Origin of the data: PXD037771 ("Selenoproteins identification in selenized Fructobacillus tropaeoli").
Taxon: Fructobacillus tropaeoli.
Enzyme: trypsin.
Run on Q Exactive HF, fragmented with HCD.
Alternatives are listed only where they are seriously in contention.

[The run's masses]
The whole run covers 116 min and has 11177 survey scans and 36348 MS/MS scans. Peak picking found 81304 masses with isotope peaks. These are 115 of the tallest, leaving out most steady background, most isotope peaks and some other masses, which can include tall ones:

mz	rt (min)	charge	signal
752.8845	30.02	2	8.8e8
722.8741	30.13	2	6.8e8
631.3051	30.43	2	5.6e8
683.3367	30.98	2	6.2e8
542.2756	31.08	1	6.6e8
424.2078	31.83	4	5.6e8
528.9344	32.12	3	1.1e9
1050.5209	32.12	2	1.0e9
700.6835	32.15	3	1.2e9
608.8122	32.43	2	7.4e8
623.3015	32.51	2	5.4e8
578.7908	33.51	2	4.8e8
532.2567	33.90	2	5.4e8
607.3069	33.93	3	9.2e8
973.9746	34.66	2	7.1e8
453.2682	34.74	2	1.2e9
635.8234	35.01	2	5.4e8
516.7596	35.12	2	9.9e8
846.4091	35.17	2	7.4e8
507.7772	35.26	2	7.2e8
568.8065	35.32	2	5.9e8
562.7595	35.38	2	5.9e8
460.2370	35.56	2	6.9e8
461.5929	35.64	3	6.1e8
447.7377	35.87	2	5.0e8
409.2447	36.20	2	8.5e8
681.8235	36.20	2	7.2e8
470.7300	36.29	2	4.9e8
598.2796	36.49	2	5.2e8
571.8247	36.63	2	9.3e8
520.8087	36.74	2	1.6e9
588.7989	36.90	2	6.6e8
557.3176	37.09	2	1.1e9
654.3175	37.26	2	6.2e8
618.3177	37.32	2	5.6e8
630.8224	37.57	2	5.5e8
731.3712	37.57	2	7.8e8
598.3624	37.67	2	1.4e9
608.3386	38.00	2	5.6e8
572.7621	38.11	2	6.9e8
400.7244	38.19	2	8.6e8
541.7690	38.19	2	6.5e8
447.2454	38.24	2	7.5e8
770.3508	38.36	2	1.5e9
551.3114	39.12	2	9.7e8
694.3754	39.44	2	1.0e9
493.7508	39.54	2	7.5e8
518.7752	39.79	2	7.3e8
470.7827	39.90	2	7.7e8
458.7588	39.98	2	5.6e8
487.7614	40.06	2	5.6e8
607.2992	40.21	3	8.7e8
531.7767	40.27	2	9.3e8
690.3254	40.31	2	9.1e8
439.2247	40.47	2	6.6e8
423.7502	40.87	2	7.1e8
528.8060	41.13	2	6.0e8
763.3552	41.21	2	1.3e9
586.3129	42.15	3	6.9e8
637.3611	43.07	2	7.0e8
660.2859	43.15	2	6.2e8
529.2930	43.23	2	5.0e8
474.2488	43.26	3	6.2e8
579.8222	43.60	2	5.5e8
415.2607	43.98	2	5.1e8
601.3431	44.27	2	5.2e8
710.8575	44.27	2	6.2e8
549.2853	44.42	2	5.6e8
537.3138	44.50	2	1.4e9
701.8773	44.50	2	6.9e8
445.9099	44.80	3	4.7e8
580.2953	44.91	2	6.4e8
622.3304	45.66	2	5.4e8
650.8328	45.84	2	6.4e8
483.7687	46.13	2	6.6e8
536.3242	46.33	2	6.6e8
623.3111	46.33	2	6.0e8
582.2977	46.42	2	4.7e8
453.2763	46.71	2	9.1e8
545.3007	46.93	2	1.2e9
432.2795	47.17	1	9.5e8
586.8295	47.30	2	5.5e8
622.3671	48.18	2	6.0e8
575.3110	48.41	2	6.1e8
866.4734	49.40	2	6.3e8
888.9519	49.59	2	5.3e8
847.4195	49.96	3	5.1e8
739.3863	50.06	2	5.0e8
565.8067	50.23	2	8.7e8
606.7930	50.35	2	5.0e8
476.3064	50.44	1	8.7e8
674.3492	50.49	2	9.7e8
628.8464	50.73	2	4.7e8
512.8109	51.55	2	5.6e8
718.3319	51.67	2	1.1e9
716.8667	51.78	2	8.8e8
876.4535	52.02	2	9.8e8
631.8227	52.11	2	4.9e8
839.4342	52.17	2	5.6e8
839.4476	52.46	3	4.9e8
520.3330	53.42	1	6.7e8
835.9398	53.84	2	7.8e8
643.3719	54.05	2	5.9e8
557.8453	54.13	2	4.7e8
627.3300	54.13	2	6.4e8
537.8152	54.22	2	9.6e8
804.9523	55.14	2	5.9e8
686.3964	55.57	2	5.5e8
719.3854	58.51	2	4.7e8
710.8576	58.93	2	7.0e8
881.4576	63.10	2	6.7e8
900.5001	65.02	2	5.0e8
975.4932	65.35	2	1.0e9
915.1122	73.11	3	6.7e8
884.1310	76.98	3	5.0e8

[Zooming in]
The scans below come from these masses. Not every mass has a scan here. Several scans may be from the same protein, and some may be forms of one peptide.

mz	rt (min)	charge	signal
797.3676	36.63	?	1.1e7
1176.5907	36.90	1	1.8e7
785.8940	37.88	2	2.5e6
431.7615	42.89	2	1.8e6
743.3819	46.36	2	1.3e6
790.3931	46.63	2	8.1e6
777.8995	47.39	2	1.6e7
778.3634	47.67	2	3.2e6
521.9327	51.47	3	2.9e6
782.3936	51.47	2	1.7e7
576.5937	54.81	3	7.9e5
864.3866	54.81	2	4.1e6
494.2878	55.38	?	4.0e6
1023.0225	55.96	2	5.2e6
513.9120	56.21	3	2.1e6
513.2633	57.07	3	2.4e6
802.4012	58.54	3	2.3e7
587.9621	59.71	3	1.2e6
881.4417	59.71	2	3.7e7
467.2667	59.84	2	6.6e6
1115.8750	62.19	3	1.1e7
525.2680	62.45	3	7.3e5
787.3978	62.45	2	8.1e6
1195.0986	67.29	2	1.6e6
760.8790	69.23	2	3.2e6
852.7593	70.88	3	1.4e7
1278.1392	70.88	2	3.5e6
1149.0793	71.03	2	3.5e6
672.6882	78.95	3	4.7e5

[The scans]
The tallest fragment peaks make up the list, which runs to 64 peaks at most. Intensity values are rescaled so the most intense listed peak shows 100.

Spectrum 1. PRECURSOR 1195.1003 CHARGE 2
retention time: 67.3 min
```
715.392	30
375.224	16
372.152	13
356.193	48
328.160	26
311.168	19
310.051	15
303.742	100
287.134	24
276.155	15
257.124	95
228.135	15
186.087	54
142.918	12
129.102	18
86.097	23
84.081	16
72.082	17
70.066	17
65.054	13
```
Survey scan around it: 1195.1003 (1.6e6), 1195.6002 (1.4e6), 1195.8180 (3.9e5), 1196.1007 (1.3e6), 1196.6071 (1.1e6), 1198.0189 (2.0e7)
Peptide: ANAVANTMGQIQTMVQENLVEK
Confidence: 60%
Protein: Phosphate acyltransferase (plsX, A0A3F3HE58), if the peptide is right
Matched peaks: {"immonium V": 72.08, "immonium K-NH3": 84.08, "immonium L/I": 86.10, "y1-H2O": 129.10, "b2": 186.09, "int(VQ)": 228.14, "b3": 257.12, "y2": 276.16, "int(ANT)": 287.13, "b4": 356.19, "int(QEN)": 372.15, "y3": 375.22}

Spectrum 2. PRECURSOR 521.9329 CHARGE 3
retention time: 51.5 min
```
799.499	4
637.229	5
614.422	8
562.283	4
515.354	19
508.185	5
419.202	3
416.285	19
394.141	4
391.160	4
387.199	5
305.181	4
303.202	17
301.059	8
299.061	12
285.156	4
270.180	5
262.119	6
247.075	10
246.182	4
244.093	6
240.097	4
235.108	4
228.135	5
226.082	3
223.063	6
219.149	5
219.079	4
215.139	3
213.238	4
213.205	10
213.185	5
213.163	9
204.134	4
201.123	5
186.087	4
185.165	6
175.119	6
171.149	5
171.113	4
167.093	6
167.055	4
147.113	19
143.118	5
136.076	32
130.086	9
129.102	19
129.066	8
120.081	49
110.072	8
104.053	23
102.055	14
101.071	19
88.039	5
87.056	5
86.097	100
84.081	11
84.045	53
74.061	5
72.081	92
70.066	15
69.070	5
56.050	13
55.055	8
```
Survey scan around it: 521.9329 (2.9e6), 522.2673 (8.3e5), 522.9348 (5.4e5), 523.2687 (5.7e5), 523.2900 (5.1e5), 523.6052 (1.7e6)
Peptide: MDFNEQGGAVVLGVK
Confidence: 99%
Protein: Phosphate acyltransferase (plsX, A0A3F3HE58)
Matched peaks: {"immonium V": 72.08, "y1²⁺": 74.06, "immonium E-H2O": 84.05, "immonium K-NH3": 84.08, "immonium L/I": 86.10, "immonium N": 87.06, "immonium D": 88.04, "immonium Q": 101.07, "immonium E": 102.06, "immonium M": 104.05, "immonium F": 120.08, "int(GA)": 129.07, "y1-H2O": 129.10, "y1-NH3": 130.09, "int(AV-CO)": 143.12, "y1": 147.11, "int(AV)": 171.11, "int(QG)": 186.09, "a2": 219.08, "int(NE-H2O)": 226.08, "int(GAV)": 228.14, "int(NE)": 244.09, "y2": 246.18, "b2": 247.08, "int(FN)": 262.12, "int(AVV)": 270.18, "int(GGAV)": 285.16, "y3": 303.20, "int(FNE)": 391.16, "b3": 394.14, "y4": 416.29, "b4": 508.19, "y5": 515.35, "y6": 614.42, "b5": 637.23, "y9": 799.50}

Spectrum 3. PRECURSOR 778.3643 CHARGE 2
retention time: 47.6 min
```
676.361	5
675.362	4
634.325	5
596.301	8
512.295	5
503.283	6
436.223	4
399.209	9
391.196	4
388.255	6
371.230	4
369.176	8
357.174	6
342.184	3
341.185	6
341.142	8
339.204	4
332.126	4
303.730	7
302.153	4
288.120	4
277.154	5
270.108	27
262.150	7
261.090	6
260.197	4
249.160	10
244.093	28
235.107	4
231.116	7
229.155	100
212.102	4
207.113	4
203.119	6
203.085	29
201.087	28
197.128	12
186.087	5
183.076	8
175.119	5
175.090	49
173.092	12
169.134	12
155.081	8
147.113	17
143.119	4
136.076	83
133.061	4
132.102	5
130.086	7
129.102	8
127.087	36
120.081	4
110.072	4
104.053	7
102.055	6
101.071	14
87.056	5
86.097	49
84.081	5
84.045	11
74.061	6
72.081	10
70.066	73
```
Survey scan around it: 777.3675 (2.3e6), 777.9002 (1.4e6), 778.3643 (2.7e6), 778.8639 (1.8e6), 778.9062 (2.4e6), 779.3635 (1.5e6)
Peptide: AMEGTALTM(ox)MDQLK
Confidence: 95%
Protein: Phosphate acyltransferase (plsX, A0A3F3HE58)
Matched peaks: {"immonium T": 74.06, "immonium E-H2O": 84.05, "immonium K-NH3": 84.08, "immonium L/I": 86.10, "immonium Q": 101.07, "immonium E": 102.06, "immonium M": 104.05, "y1-H2O": 129.10, "y1-NH3": 130.09, "y1": 147.11, "a2": 175.09, "b2": 203.09, "y2": 260.20, "int(EGT-H2O)": 270.11, "int(EGT)": 288.12, "b3": 332.13, "y3-NH3": 371.23, "y3": 388.26, "y4": 503.28, "y5": 634.33}

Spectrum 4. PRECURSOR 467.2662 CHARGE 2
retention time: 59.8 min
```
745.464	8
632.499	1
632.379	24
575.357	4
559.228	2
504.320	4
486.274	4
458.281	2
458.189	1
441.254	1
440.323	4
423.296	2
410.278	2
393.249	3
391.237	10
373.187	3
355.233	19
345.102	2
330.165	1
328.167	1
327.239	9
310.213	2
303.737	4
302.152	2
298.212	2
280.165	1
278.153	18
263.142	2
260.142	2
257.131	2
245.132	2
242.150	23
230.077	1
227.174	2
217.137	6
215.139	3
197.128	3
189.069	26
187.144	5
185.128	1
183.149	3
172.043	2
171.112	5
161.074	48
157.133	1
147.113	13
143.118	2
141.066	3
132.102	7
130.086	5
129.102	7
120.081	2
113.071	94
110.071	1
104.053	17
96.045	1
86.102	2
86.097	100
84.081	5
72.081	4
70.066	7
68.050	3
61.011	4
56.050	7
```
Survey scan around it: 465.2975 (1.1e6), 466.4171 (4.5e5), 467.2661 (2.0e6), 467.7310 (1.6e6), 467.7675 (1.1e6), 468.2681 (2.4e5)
Peptide: GMLGALLMK
Confidence: 99%
Protein: Phosphate acyltransferase (plsX, A0A3F3HE58)
Matched peaks: {"immonium K-NH3": 84.08, "immonium L/I": 86.10, "immonium M": 104.05, "y1-H2O": 129.10, "y1-NH3": 130.09, "int(LG-CO)": 143.12, "y1": 147.11, "int(AL-CO)": 157.13, "a2": 161.07, "int(LG)": 171.11, "int(AL)": 185.13, "b2": 189.07, "int(ML-CO)": 217.14, "int(LL)": 227.17, "int(LGA)": 242.15, "int(ML)": 245.13, "y2-H2O": 260.14, "y2": 278.15, "int(ALL)": 298.21, "b3": 302.15, "int(LGAL)": 355.23, "int(MLGA)": 373.19, "y3": 391.24, "y4": 504.32, "y5": 575.36, "y6": 632.38, "y7": 745.46}

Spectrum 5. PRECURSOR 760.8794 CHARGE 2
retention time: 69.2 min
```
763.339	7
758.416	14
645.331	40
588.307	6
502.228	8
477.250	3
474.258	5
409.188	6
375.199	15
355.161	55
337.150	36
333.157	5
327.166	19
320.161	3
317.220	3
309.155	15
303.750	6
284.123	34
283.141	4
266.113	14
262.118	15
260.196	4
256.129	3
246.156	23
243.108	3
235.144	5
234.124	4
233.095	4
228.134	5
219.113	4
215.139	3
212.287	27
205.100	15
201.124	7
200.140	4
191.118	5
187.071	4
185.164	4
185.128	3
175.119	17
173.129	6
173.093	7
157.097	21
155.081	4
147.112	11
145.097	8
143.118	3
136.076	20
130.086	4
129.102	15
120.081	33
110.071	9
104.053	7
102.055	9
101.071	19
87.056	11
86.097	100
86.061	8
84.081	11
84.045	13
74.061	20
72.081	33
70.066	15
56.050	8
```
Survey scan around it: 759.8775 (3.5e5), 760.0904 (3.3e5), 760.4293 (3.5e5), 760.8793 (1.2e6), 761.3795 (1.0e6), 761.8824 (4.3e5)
Peptide: (pyro)-QATAFNFLGNVEAR
Confidence: 99%
Protein: Phosphate acyltransferase (plsX, A0A3F3HE58)
Matched peaks: {"immonium V": 72.08, "immonium T": 74.06, "a1": 84.05, "immonium L/I": 86.10, "immonium N": 87.06, "immonium Q": 101.07, "immonium E": 102.06, "immonium F": 120.08, "int(AT-CO)": 145.10, "a2": 155.08, "int(AT)": 173.09, "y1": 175.12, "int(AF-CO)": 191.12, "int(AF)": 219.11, "int(FN-CO)": 234.12, "y2": 246.16, "a3": 256.13, "int(FN)": 262.12, "b3-H2O": 266.11, "b3": 284.12, "int(TAF)": 320.16, "a4": 327.17, "int(AFN)": 333.16, "b4-H2O": 337.15, "b4": 355.16, "y3": 375.20, "int(FNF)": 409.19, "b5": 502.23, "y5": 588.31, "y6": 645.33, "y7": 758.42, "b7": 763.34}

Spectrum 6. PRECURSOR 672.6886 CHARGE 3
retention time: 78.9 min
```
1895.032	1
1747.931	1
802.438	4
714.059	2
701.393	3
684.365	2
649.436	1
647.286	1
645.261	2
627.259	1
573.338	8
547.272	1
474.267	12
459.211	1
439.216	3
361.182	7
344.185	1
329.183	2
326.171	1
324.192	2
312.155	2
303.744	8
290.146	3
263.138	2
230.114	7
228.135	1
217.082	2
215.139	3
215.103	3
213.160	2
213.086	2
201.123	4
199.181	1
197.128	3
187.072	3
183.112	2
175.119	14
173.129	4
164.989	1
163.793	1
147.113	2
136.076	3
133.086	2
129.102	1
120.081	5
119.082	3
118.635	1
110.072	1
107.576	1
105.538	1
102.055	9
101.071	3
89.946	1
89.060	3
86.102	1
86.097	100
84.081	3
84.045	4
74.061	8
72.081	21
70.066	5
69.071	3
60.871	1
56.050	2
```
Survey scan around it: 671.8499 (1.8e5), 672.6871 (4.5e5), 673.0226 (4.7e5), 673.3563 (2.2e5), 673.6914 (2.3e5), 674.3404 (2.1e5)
Peptide: LSEEGELTELITQVIADR
Confidence: 99%
Protein: DNA mismatch repair protein MutL (mutL, A0ABN9YN84)
Matched peaks: {"immonium V": 72.08, "immonium T": 74.06, "immonium E-H2O": 84.05, "immonium L/I": 86.10, "immonium Q": 101.07, "immonium E": 102.06, "a2": 173.13, "y1": 175.12, "b2-H2O": 183.11, "int(EG)": 187.07, "int(LT-H2O)": 197.13, "b2": 201.12, "int(VI)": 213.16, "int(LT)": 215.14, "int(SE)": 217.08, "int(QV)": 228.14, "int(TQ)": 230.11, "y2": 290.15, "b3-H2O": 312.16, "int(TQV)": 329.18, "y3": 361.18, "b4": 459.21, "y4": 474.27, "y5": 573.34, "b6-H2O": 627.26, "y6-NH3": 684.37, "y6": 701.39, "y7": 802.44}

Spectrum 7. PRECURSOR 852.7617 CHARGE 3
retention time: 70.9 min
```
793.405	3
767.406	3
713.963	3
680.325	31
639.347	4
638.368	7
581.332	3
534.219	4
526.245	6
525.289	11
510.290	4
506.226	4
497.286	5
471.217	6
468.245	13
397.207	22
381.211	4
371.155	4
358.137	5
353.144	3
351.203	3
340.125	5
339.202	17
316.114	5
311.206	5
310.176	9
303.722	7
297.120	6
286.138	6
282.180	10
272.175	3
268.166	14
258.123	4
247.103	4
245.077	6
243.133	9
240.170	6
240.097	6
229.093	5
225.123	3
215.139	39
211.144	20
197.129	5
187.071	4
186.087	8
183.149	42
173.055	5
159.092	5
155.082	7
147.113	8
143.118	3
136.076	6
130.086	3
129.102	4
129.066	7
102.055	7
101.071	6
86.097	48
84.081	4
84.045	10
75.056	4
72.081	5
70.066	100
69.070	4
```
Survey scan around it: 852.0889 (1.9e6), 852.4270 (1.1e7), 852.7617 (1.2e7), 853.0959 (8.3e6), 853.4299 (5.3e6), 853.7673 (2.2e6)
Peptide: EIPGLAWIGDGQPLADEIPDSAYK selected as M+1
Confidence: 90%
Protein: Hydrolyzes c-di-AMP and oligoRNAs (NrnA) (R53137_KAKDMLNK_00388, A0ABM9MQG3)
Matched peaks: {"immonium P": 70.07, "immonium E-H2O": 84.05, "immonium K-NH3": 84.08, "immonium L/I": 86.10, "immonium Q": 101.07, "a1": 102.06, "y1-H2O": 129.10, "y1-NH3": 130.09, "immonium Y": 136.08, "y1": 147.11, "int(PG)": 155.08, "immonium W": 159.09, "int(GD)": 173.06, "int(IP-CO)": 183.15, "int(GQ)": 186.09, "int(AD)": 187.07, "int(IP)": 211.14, "a2": 215.14, "b2-H2O": 225.12, "b2": 243.13, "int(DE)": 245.08, "int(AW)": 258.12, "int(IPG)": 268.17, "int(PLA)": 282.18, "int(IGD)": 286.14, "y2": 310.18, "int(ADE)": 316.11, "int(QPL)": 339.20, "int(GDGQ)": 358.14, "int(PDSA)": 371.16, "y3": 381.21, "b4": 397.21, "y4": 468.25, "b5": 510.29, "int(PDSAY)": 534.22, "b6": 581.33, "int(PGLAWI)": 638.37, "y6": 680.33, "b7": 767.41, "y7": 793.41}

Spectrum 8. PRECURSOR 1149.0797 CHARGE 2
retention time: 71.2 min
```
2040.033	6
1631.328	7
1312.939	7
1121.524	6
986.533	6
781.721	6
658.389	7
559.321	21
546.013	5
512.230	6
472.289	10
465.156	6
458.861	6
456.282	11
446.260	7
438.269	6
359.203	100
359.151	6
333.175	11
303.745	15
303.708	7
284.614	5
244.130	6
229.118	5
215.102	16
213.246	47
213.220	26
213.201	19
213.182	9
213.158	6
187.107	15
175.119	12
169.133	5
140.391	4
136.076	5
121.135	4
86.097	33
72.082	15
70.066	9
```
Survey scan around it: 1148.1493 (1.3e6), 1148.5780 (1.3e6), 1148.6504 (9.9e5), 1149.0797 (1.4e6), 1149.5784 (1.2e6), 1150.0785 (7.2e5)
Peptide: DVIDSFDLGNAGTSFVVSIPSR selected as M+1
Confidence: 90%
Protein: Hydrolyzes c-di-AMP and oligoRNAs (NrnA) (R53137_KAKDMLNK_00388, A0ABM9MQG3)
Matched peaks: {"immonium P": 70.07, "immonium V": 72.08, "immonium L/I": 86.10, "y1": 175.12, "a2": 187.11, "b2": 215.10, "int(ID)": 229.12, "y3": 359.20, "y4": 472.29, "b5-H2O": 512.23, "y5": 559.32, "y6": 658.39}

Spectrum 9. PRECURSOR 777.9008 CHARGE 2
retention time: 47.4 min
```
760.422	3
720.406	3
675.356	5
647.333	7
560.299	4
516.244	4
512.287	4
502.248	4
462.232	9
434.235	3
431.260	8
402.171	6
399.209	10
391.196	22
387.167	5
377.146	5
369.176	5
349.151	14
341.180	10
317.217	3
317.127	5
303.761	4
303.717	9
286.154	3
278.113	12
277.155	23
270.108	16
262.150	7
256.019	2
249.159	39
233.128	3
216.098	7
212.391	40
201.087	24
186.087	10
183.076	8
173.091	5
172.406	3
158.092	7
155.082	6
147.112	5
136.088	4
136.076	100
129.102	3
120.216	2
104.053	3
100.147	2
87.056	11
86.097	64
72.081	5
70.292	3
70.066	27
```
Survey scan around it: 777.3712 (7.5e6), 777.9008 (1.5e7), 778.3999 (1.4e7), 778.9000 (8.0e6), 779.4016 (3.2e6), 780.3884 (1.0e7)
Peptide: IYNAMTTLSENAVK
Confidence: 90%
Protein: Hydrolyzes c-di-AMP and oligoRNAs (NrnA) (R53137_KAKDMLNK_00388, A0ABM9MQG3)
Matched peaks: {"immonium V": 72.08, "immonium L/I": 86.10, "immonium N": 87.06, "immonium M": 104.05, "y1-H2O": 129.10, "immonium Y": 136.08, "y1": 147.11, "int(NA-CO)": 158.09, "int(NA)": 186.09, "a2": 249.16, "b2": 277.16, "int(YN)": 278.11, "int(NAM)": 317.13, "y3": 317.22, "int(YNA)": 349.15, "b3": 391.20, "y4": 431.26, "a4": 434.24, "b4": 462.23, "y5": 560.30, "y6": 647.33, "y7": 760.42}

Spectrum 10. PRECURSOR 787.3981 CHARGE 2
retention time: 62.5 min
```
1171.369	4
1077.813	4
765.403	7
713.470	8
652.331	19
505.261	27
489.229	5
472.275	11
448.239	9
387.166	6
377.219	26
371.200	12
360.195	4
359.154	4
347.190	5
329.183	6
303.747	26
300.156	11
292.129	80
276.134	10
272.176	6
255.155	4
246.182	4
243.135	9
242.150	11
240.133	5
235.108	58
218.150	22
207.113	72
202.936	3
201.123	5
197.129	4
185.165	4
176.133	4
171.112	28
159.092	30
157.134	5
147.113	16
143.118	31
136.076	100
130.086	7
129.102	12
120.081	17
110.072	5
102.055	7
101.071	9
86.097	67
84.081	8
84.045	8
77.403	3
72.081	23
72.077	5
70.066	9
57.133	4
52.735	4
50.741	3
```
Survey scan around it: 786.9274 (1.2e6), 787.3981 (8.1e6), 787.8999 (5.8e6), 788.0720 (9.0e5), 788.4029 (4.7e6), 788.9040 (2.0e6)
Peptide: YAGLEFQLFGTEAK
Confidence: 99%
Protein: Phosphate acyltransferase (plsX, A0A3F3HE58)
Matched peaks: {"immonium E-H2O": 84.05, "immonium K-NH3": 84.08, "immonium L/I": 86.10, "immonium Q": 101.07, "immonium E": 102.06, "immonium F": 120.08, "y1-H2O": 129.10, "y1-NH3": 130.09, "immonium Y": 136.08, "int(GL-CO)": 143.12, "y1": 147.11, "int(GL)": 171.11, "y2-NH3": 201.12, "a2": 207.11, "y2": 218.15, "b2": 235.11, "int(QL)": 242.15, "int(LE)": 243.14, "int(FQ)": 276.13, "b3": 292.13, "int(GLE)": 300.16, "y3-H2O": 329.18, "y3": 347.19, "int(GTEA)": 359.15, "y4": 448.24, "y5": 505.26, "y6": 652.33, "y7": 765.40}

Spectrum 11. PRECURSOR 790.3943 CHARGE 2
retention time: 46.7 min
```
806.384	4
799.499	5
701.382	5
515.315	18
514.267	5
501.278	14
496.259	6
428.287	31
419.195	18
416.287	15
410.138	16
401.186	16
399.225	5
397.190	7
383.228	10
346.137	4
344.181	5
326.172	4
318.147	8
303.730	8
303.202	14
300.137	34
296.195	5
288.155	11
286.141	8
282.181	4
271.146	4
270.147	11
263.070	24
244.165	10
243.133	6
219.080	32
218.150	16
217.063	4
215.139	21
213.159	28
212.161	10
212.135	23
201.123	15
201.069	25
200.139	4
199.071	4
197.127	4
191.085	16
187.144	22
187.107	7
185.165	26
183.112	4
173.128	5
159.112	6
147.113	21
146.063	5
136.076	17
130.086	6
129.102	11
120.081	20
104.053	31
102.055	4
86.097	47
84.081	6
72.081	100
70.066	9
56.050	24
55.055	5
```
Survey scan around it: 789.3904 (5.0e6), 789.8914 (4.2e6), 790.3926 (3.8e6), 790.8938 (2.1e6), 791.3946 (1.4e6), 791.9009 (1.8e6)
Compared with scan 2, this peptide measures about 16.00 Da heavier. Shared peaks include that scan's y1, y3, y4 and y9. Shifted by that mass: that scan's b2 to 263.07, b3 to 410.14.
Peptide: M(ox)DFNEQGGAVVLGVK
Confidence: 90%
Protein: Phosphate acyltransferase (plsX, A0A3F3HE58)
Matched peaks: {"immonium V": 72.08, "immonium K-NH3": 84.08, "immonium L/I": 86.10, "immonium E": 102.06, "immonium M": 104.05, "immonium F": 120.08, "y1-H2O": 129.10, "y1-NH3": 130.09, "y1": 147.11, "b2-CH4SO": 199.07, "b2": 263.07, "y3": 303.20, "b3-CH4SO": 346.14, "b3": 410.14, "y4": 416.29, "y9": 799.50}
Probably mixed in: MSVTLETDADSPIAK/2 at m/z 789.39, with y2 218.15, b2 219.08, b3 318.15, b4 419.20, y4 428.29, y5 515.32, y7 701.38

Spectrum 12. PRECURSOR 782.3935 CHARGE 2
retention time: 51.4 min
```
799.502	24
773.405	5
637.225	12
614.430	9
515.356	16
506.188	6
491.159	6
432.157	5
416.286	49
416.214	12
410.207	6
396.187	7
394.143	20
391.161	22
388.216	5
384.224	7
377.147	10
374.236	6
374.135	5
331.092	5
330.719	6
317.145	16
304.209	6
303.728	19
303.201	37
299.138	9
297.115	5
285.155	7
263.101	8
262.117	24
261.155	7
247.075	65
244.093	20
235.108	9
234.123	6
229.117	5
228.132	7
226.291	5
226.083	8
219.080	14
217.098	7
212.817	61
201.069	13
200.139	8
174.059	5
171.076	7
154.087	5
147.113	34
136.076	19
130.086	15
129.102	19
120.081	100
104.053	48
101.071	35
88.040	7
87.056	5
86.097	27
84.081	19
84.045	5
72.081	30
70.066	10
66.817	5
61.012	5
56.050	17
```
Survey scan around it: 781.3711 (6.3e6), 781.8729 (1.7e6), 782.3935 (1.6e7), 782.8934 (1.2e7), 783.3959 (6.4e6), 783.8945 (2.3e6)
The same neutral mass as scan 2, in a different charge state and at about the same time. Recurring here: that scan's b3, b5, y1, y3, y4, y5, y6 and y9.
Peptide: MDFNEQGGAVVLGVK
Confidence: 99%
Protein: Phosphate acyltransferase (plsX, A0A3F3HE58)
Matched peaks: {"immonium V": 72.08, "immonium E-H2O": 84.05, "immonium K-NH3": 84.08, "immonium L/I": 86.10, "immonium N": 87.06, "immonium D": 88.04, "immonium Q": 101.07, "immonium M": 104.05, "immonium F": 120.08, "y1-H2O": 129.10, "y1-NH3": 130.09, "y1": 147.11, "a2": 219.08, "int(NE-H2O)": 226.08, "int(GAV)": 228.13, "int(FN-CO)": 234.12, "int(DF-CO)": 235.11, "int(NE)": 244.09, "b2": 247.08, "int(FN)": 262.12, "int(DF)": 263.10, "int(GGAV)": 285.16, "y3": 303.20, "int(DFN)": 377.15, "int(FNE)": 391.16, "b3": 394.14, "y4": 416.29, "b4-NH3": 491.16, "int(DFNE)": 506.19, "y5": 515.36, "y6": 614.43, "b5": 637.23, "y9": 799.50}

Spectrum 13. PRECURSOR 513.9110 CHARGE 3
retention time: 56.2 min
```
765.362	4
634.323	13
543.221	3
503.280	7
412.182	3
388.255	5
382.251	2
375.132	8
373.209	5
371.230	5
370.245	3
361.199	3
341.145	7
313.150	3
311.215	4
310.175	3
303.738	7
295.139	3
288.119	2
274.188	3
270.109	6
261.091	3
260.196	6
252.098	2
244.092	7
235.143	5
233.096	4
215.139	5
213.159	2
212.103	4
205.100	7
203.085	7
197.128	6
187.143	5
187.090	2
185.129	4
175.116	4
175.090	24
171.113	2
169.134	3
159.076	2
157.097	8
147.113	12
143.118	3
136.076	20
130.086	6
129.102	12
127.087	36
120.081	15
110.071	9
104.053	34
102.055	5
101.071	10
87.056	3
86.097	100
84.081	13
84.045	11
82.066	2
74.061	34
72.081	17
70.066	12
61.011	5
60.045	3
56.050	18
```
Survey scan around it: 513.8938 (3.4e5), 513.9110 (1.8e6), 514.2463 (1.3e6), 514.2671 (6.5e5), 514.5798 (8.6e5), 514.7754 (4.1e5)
Compared with scan 3, the neutral mass is about 16.00 Da lighter. Recurring here: that scan's b2, y1, y2, y3, y4 and y5.
Peptide: AMEGTALTMMDQLK
Confidence: 99%
Protein: Phosphate acyltransferase (plsX, A0A3F3HE58)
Matched peaks: {"y1²⁺": 74.06, "immonium E-H2O": 84.05, "immonium K-NH3": 84.08, "immonium L/I": 86.10, "immonium Q": 101.07, "immonium E": 102.06, "immonium M": 104.05, "y1-H2O": 129.10, "y1-NH3": 130.09, "y1": 147.11, "int(GT)": 159.08, "a2": 175.09, "int(AL)": 185.13, "int(LT-CO)": 187.14, "int(LT-H2O)": 197.13, "b2": 203.09, "int(TM-CO)": 205.10, "int(LT)": 215.14, "int(TM)": 233.10, "int(DQ)": 244.09, "y2": 260.20, "int(ME)": 261.09, "int(EGT-H2O)": 270.11, "int(EGT)": 288.12, "y3-H2O": 370.25, "y3-NH3": 371.23, "int(MDQ)": 375.13, "y3": 388.26, "y4": 503.28, "b6-H2O": 543.22, "y5": 634.32, "y6": 765.36}

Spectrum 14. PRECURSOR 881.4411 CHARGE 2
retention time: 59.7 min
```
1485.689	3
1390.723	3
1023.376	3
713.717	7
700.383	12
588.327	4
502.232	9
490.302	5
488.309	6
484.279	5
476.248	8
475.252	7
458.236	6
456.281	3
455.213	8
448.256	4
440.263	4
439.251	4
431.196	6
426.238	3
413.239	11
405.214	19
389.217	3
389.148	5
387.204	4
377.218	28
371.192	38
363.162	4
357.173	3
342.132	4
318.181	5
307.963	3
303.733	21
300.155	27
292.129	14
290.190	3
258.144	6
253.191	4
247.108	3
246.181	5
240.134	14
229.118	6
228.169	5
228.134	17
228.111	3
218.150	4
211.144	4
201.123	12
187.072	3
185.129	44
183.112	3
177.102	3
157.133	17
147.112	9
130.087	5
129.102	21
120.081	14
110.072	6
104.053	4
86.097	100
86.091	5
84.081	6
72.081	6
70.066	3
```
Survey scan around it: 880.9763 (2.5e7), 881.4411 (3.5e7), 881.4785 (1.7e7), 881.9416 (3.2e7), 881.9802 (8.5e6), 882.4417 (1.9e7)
Peptide: IAIDAMGGDFAPDEIVK
Confidence: 90%
Protein: Phosphate acyltransferase (plsX, A0A3F3HE58)
Matched peaks: {"immonium P": 70.07, "immonium V": 72.08, "immonium K-NH3": 84.08, "immonium L/I": 86.10, "immonium M": 104.05, "immonium F": 120.08, "y1-H2O": 129.10, "y1-NH3": 130.09, "y1": 147.11, "a2": 157.13, "b2": 185.13, "y2-H2O": 228.17, "y2": 246.18, "int(AID)": 300.16, "int(PDE)": 342.13, "int(AIDA)": 371.19, "b4": 413.24, "int(IDAM)": 431.20, "int(PDEI)": 455.21, "a5": 456.28, "b5": 484.28, "y4": 488.31, "y6": 700.38}

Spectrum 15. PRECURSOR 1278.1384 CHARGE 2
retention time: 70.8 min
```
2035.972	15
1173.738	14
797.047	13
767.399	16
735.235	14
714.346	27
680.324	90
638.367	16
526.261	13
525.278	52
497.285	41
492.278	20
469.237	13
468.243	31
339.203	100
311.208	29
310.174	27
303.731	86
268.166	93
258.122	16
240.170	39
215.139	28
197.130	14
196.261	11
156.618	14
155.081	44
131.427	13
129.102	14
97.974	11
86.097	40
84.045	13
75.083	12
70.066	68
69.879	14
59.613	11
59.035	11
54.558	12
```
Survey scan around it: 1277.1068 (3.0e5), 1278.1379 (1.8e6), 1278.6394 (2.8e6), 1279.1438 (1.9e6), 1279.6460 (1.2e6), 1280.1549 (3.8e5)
Peptide: EIPGLAWIGDGQPLADEIPDSAYK
Confidence: 60%
Protein: Hydrolyzes c-di-AMP and oligoRNAs (NrnA) (R53137_KAKDMLNK_00388, A0ABM9MQG3), if the peptide is right
Matched peaks: {"immonium P": 70.07, "immonium E-H2O": 84.05, "immonium L/I": 86.10, "y1-H2O": 129.10, "a2": 215.14, "int(IPG)": 268.17, "y2": 310.17, "int(QPL)": 339.20, "y4": 468.24, "b5-H2O": 492.28, "int(PGLAW)": 525.28, "int(PGLAWI)": 638.37, "y6": 680.32, "b7": 767.40}

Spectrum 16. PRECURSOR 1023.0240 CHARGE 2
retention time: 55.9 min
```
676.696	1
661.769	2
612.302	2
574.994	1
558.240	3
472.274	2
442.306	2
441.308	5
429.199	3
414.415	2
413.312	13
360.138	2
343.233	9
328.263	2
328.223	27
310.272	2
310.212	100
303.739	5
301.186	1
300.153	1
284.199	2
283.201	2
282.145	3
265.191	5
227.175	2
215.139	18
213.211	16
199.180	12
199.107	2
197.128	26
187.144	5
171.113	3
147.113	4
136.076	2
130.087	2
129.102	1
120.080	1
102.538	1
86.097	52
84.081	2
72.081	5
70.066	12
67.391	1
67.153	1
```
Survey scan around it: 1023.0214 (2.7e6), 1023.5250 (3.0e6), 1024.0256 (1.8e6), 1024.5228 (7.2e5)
Peptide: ITLIPTTEEIEM(ox)GEEPVK
Confidence: 90%
Protein: Phosphate acyltransferase (plsX, A0A3F3HE58)
Matched peaks: {"immonium P": 70.07, "immonium V": 72.08, "immonium K-NH3": 84.08, "immonium L/I": 86.10, "y1-H2O": 129.10, "y1-NH3": 130.09, "y1": 147.11, "int(PT-CO)": 171.11, "a2": 187.14, "b2-H2O": 197.13, "int(PT)": 199.11, "int(LI-CO)": 199.18, "b2": 215.14, "int(LI)": 227.18, "int(PTT-H2O)": 282.15, "int(PTT)": 300.15, "b3-H2O": 310.21, "b3": 328.22, "y3": 343.23, "int(TEE)": 360.14, "a4": 413.31, "int(PTTE)": 429.20, "b4": 441.31, "y4": 472.27, "int(PTTEE)": 558.24}

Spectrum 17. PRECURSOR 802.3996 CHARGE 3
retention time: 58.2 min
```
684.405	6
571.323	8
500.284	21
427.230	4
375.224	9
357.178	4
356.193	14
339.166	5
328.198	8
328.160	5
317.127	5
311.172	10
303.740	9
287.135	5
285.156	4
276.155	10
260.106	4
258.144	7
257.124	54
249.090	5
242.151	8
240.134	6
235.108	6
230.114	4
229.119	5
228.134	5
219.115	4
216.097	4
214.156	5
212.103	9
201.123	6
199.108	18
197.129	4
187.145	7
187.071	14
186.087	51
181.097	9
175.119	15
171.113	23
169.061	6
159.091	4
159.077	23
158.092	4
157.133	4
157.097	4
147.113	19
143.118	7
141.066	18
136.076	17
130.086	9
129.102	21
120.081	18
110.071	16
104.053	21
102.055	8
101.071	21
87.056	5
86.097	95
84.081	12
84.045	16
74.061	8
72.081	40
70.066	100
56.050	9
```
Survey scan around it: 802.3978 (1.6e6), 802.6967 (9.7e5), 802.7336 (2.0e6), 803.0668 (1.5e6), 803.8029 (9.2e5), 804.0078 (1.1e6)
Peptide: ANAVANTMGQIQTM(ox)VQENLVEK
Confidence: 80%
Lower-ranked matches: ANAVANTM(ox)GQIQTMVQENLVEK (confidence 10%)
Protein: Phosphate acyltransferase (plsX, A0A3F3HE58)
Matched peaks, taking the likeliest candidate: {"immonium V": 72.08, "y1²⁺": 74.06, "immonium E-H2O": 84.05, "immonium K-NH3": 84.08, "immonium L/I": 86.10, "immonium N": 87.06, "immonium Q": 101.07, "immonium E": 102.06, "immonium M": 104.05, "y1-H2O": 129.10, "y1-NH3": 130.09, "y1": 147.11, "a2": 158.09, "b2-NH3": 169.06, "b2": 186.09, "int(AVA)": 242.15, "b3": 257.12, "y2-H2O": 258.14, "y2": 276.16, "int(NAV)": 285.16, "int(ANT)": 287.14, "int(MGQ)": 317.13, "a4": 328.20, "b4-NH3": 339.17, "b4": 356.19, "int(VQE)": 357.18, "y3": 375.22, "b5": 427.23}

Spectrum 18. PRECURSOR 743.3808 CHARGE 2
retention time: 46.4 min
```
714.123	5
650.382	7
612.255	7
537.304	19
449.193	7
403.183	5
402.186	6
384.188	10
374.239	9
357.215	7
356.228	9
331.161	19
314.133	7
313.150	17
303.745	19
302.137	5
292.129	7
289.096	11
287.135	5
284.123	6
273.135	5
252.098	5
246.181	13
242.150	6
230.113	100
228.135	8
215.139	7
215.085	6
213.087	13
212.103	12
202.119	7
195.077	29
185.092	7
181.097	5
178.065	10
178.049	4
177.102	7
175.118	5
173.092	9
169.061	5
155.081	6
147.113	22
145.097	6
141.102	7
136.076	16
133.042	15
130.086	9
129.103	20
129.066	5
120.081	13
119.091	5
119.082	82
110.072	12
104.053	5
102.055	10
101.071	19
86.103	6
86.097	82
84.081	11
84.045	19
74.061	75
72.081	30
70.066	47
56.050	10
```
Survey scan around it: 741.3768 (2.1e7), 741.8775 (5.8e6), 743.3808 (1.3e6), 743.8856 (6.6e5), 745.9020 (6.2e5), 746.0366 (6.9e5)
Peptide: TQTAETGFLYQVK
Confidence: 99%
Protein: DNA mismatch repair protein MutL (mutL, A0ABN9YN84)
Matched peaks: {"immonium V": 72.08, "a1": 74.06, "immonium E-H2O": 84.05, "immonium K-NH3": 84.08, "immonium L/I": 86.10, "immonium Q": 101.07, "immonium E": 102.06, "immonium F": 120.08, "y1-H2O": 129.10, "y1-NH3": 130.09, "immonium Y": 136.08, "int(TA-CO)": 145.10, "y1": 147.11, "int(TA-H2O)": 155.08, "int(TA)": 173.09, "a2": 202.12, "b2-H2O": 212.10, "b2-NH3": 213.09, "int(QV)": 228.14, "b2": 230.11, "y2": 246.18, "int(TAE-H2O)": 284.12, "int(YQ)": 292.13, "int(TAE)": 302.14, "b3-H2O": 313.15, "b3-NH3": 314.13, "b3": 331.16, "y3-H2O": 356.23, "y3-NH3": 357.22, "y3": 374.24, "b4-H2O": 384.19, "int(TAET)": 403.18, "y4": 537.30, "y5": 650.38}

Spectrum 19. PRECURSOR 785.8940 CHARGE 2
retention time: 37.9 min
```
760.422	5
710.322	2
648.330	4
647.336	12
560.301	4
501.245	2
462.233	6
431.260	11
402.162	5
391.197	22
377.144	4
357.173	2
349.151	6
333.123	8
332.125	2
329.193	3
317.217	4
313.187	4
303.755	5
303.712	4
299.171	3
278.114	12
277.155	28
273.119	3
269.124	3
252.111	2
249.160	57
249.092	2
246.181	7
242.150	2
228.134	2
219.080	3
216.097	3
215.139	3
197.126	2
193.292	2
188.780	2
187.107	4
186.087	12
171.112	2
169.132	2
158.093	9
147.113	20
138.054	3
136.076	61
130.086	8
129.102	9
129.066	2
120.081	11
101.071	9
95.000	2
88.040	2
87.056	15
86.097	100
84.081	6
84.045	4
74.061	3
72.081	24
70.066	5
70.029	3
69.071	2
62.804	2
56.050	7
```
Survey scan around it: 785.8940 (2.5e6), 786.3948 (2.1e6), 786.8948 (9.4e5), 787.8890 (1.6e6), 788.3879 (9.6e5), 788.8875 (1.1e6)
Compared with scan 9, the neutral mass is about 15.99 Da heavier. Shared peaks include scan 9's b3, b4, y1, y3, y4, y5, y6 and y7.
Peptide: IYNAM(ox)TTLSENAVK
Confidence: 99%
Protein: Hydrolyzes c-di-AMP and oligoRNAs (NrnA) (R53137_KAKDMLNK_00388, A0ABM9MQG3)
Matched peaks: {"immonium V": 72.08, "immonium T": 74.06, "immonium E-H2O": 84.05, "immonium K-NH3": 84.08, "immonium L/I": 86.10, "immonium N": 87.06, "y1-H2O": 129.10, "y1-NH3": 130.09, "immonium Y": 136.08, "y1": 147.11, "int(NA-CO)": 158.09, "int(AV)": 171.11, "int(NA)": 186.09, "int(TL)": 215.14, "int(AM(ox))": 219.08, "y2": 246.18, "int(M(ox)T)": 249.09, "a2": 249.16, "b2": 277.16, "int(YN)": 278.11, "y3": 317.22, "int(NAM(ox))": 333.12, "int(YNA)": 349.15, "b3": 391.20, "int(SENA)": 402.16, "y4": 431.26, "b4": 462.23, "y5": 560.30, "y6": 647.34, "b6": 710.32, "y7": 760.42}

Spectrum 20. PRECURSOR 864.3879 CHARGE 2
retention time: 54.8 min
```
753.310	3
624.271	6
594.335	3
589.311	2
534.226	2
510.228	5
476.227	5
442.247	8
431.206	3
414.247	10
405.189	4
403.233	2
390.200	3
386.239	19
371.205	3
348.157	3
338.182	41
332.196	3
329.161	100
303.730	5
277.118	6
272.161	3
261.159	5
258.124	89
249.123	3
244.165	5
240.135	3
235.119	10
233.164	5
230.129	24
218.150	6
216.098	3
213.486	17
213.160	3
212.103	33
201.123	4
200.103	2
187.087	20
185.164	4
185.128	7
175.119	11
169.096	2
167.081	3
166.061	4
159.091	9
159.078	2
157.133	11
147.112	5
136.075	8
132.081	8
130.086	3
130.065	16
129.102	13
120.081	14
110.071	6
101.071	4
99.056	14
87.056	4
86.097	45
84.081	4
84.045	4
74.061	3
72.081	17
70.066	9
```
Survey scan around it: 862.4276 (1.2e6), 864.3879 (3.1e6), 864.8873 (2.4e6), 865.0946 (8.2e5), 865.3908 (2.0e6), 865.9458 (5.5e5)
Peptide: AWAIFEEQENGDYR
Confidence: 99%
Protein: Hydrolyzes c-di-AMP and oligoRNAs (NrnA) (R53137_KAKDMLNK_00388, A0ABM9MQG3)
Matched peaks: {"immonium E-H2O": 84.05, "immonium L/I": 86.10, "immonium N": 87.06, "immonium Q": 101.07, "immonium F": 120.08, "immonium Y": 136.08, "int(AI-CO)": 157.13, "immonium W": 159.09, "y1": 175.12, "int(AI)": 185.13, "a2": 230.13, "int(IF-CO)": 233.16, "int(FE-CO)": 249.12, "b2": 258.12, "int(IF)": 261.16, "int(FE)": 277.12, "b3": 329.16, "int(AIF)": 332.20, "y2": 338.18, "int(WAI)": 371.21, "int(IFE)": 390.20, "a4": 414.25, "b4": 442.25, "y4": 510.23, "b5": 589.31, "y5": 624.27, "y6": 753.31}

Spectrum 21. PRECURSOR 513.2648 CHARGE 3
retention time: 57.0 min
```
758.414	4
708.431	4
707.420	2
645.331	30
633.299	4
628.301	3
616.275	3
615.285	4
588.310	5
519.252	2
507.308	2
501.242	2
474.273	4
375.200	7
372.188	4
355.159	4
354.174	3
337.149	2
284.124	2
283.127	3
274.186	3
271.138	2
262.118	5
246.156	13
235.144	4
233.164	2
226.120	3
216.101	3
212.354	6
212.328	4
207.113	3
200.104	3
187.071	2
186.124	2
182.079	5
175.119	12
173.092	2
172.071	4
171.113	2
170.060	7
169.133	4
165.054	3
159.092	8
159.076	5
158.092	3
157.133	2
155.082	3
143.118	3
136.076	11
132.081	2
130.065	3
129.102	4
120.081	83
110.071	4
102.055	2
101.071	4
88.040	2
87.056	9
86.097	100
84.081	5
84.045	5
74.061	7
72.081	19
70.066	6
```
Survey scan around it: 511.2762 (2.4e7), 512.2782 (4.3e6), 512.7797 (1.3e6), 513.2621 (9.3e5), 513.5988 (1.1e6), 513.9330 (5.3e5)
Against scan 5, this peptide measures about 17.03 Da heavier. Recurring here: scan 5's y1, y2, y3, y5, y6 and y7. Shifted by that mass: scan 5's b4 to 372.19, b5 to 519.25.
Peptide: QATAFNFLGNVEAR
Confidence: 99%
Protein: Phosphate acyltransferase (plsX, A0A3F3HE58)
Matched peaks: {"immonium V": 72.08, "immonium T": 74.06, "immonium E-H2O": 84.05, "immonium L/I": 86.10, "immonium N": 87.06, "a1": 101.07, "immonium E": 102.06, "immonium F": 120.08, "int(LG-CO)": 143.12, "int(AT-H2O)": 155.08, "y1-NH3": 158.09, "int(LG)": 171.11, "int(GN)": 172.07, "int(AT)": 173.09, "y1": 175.12, "b2": 200.10, "y2": 246.16, "int(FN)": 262.12, "int(GNV)": 271.14, "b3-NH3": 284.12, "b4-H2O": 354.17, "b4-NH3": 355.16, "b4": 372.19, "y3": 375.20, "b5-H2O": 501.24, "b5": 519.25, "y5": 588.31, "b6-H2O": 615.29, "b6-NH3": 616.28, "y6-NH3": 628.30, "b6": 633.30, "y6": 645.33, "y7": 758.41}

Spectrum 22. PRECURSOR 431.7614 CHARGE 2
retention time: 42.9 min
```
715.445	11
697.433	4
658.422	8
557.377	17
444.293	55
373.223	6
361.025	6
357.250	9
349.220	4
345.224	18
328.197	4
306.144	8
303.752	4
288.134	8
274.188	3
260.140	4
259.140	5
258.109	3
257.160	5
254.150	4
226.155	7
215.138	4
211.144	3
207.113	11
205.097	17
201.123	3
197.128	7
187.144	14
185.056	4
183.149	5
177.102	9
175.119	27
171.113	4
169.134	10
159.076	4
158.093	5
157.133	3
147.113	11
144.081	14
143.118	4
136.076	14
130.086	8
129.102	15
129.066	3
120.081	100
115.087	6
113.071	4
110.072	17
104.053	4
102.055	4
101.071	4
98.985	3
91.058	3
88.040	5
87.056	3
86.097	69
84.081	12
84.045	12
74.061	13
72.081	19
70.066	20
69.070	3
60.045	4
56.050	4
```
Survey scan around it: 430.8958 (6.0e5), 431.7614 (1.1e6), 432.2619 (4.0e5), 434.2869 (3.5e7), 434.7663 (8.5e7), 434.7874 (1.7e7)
Peptide: FGTIVAVR
Confidence: 99%
Protein: DNA mismatch repair protein MutL (mutL, A0ABN9YN84)
Matched peaks: {"immonium V": 72.08, "immonium T": 74.06, "immonium L/I": 86.10, "immonium F": 120.08, "int(VA-CO)": 143.12, "y1-NH3": 158.09, "int(GT)": 159.08, "int(VA)": 171.11, "y1": 175.12, "a2": 177.10, "int(TI-CO)": 187.14, "int(TI-H2O)": 197.13, "b2": 205.10, "int(TI)": 215.14, "y2-NH3": 257.16, "y2": 274.19, "b3-H2O": 288.13, "b3": 306.14, "y3-NH3": 328.20, "y3": 345.22, "y7-H2O²⁺": 349.22, "y4": 444.29, "y5": 557.38, "y6": 658.42, "y7-H2O": 697.43, "y7": 715.45}

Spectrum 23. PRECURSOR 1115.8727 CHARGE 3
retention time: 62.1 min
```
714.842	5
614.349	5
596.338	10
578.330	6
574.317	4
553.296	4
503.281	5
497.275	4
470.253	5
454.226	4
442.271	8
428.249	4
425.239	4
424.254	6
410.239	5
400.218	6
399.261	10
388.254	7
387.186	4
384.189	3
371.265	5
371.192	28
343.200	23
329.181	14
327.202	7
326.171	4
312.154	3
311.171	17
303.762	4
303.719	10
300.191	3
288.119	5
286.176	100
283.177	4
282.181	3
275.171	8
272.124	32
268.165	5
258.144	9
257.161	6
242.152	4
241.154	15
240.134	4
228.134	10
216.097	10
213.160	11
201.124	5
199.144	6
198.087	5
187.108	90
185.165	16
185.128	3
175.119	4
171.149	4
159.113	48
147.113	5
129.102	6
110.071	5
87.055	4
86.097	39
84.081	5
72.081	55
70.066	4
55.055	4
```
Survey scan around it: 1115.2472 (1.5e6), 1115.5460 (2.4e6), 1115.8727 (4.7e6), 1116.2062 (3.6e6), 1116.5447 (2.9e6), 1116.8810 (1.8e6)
Peptide: SVVINTIAQDFDGGGHPLASGAWAYN(deam)EADIQK
Confidence: 65%
Lower-ranked matches: SVVINTIAQ(deam)DFDGGGHPLASGAWAYNEADIQK (confidence 15%); SVVINTIAQDFDGGGHPLASGAWAYNEADIQK selected as M+1 (confidence 5%)
Protein: Hydrolyzes c-di-AMP and oligoRNAs (NrnA) (R53137_KAKDMLNK_00388, A0ABM9MQG3)
Matched peaks, taking the likeliest candidate: {"immonium P": 70.07, "immonium V": 72.08, "immonium K-NH3": 84.08, "immonium L/I": 86.10, "immonium N": 87.06, "immonium H": 110.07, "y1-H2O": 129.10, "y1": 147.11, "a2": 159.11, "int(VV-CO)": 171.15, "int(IA)": 185.13, "int(VI-CO)": 185.17, "b2": 187.11, "int(NT-H2O)": 198.09, "int(VV)": 199.14, "int(VI)": 213.16, "int(NT)": 216.10, "int(IN)": 228.13, "int(IQ)": 242.15, "y2-H2O": 257.16, "y2-NH3": 258.14, "b3-H2O": 268.17, "y2": 275.17, "int(PLA)": 282.18, "b3": 286.18, "int(INT-H2O)": 311.17, "int(VIN)": 327.20, "int(INT)": 329.18, "a4": 371.27, "y3": 388.25, "b4": 399.26, "int(NTIA)": 400.22, "int(VINT)": 428.25, "y4": 503.28, "y5": 574.32, "b6-H2O": 596.34, "b6": 614.35}

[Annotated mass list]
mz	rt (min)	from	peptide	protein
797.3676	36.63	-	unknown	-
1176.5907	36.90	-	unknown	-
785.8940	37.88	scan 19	IYNAM(ox)TTLSENAVK	Hydrolyzes c-di-AMP and oligoRNAs (NrnA) (A0ABM9MQG3)
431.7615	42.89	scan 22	FGTIVAVR	mutL
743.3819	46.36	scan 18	TQTAETGFLYQVK	mutL
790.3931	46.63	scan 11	M(ox)DFNEQGGAVVLGVK	plsX
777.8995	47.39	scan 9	IYNAMTTLSENAVK	Hydrolyzes c-di-AMP and oligoRNAs (NrnA) (A0ABM9MQG3)
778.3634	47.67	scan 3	AMEGTALTM(ox)MDQLK	plsX
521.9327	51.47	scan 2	MDFNEQGGAVVLGVK	plsX
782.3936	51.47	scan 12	MDFNEQGGAVVLGVK	plsX
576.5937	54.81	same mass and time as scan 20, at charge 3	AWAIFEEQENGDYR	Hydrolyzes c-di-AMP and oligoRNAs (NrnA) (A0ABM9MQG3)
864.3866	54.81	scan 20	AWAIFEEQENGDYR	Hydrolyzes c-di-AMP and oligoRNAs (NrnA) (A0ABM9MQG3)
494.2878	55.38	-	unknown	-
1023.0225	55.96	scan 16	ITLIPTTEEIEM(ox)GEEPVK	plsX
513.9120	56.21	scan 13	AMEGTALTMMDQLK	plsX
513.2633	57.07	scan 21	QATAFNFLGNVEAR	plsX
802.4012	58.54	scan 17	ANAVANTMGQIQTM(ox)VQENLVEK (site uncertain)	plsX
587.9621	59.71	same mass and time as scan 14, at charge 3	IAIDAMGGDFAPDEIVK	plsX
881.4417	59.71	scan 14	IAIDAMGGDFAPDEIVK	plsX
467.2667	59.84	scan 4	GMLGALLMK	plsX
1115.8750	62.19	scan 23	SVVINTIAQDFDGGGHPLASGAWAYN(deam)EADIQK (uncertain)	Hydrolyzes c-di-AMP and oligoRNAs (NrnA) (A0ABM9MQG3)
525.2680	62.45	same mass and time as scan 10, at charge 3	YAGLEFQLFGTEAK	plsX
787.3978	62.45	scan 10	YAGLEFQLFGTEAK	plsX
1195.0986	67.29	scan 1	ANAVANTMGQIQTMVQENLVEK (uncertain)	plsX, if the peptide is right
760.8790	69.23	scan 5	(pyro)-QATAFNFLGNVEAR	plsX
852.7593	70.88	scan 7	EIPGLAWIGDGQPLADEIPDSAYK selected as M+1	Hydrolyzes c-di-AMP and oligoRNAs (NrnA) (A0ABM9MQG3)
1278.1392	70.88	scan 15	EIPGLAWIGDGQPLADEIPDSAYK (uncertain)	Hydrolyzes c-di-AMP and oligoRNAs (NrnA) (A0ABM9MQG3), if the peptide is right
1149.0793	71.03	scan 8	DVIDSFDLGNAGTSFVVSIPSR selected as M+1	Hydrolyzes c-di-AMP and oligoRNAs (NrnA) (A0ABM9MQG3)
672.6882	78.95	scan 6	LSEEGELTELITQVIADR	mutL

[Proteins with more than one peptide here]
- Scans 2, 3, 4, 5, 10, 11, 12, 13, 14, 16, 17 and 21: 8 peptides of Phosphate acyltransferase (plsX, A0A3F3HE58). These scans cover residues 4-20, 29-42, 53-70, 200-213, 236-249, 259-267, 277-291 and 303-324 of its 343 residues. Scan 1 may belong here too.
- Scans 6, 18 and 22: 3 peptides of DNA mismatch repair protein MutL (mutL, A0ABN9YN84). These scans cover residues 115-127, 141-148 and 308-325 of its 707 residues.
- Scans 7, 8, 9, 19, 20 and 23: 5 peptides of Hydrolyzes c-di-AMP and oligoRNAs (NrnA) (R53137_KAKDMLNK_00388, A0ABM9MQG3). These scans cover residues 56-79, 192-205, 229-250, 256-269 and 276-307 of its 322 residues. Scan 15 may belong here too.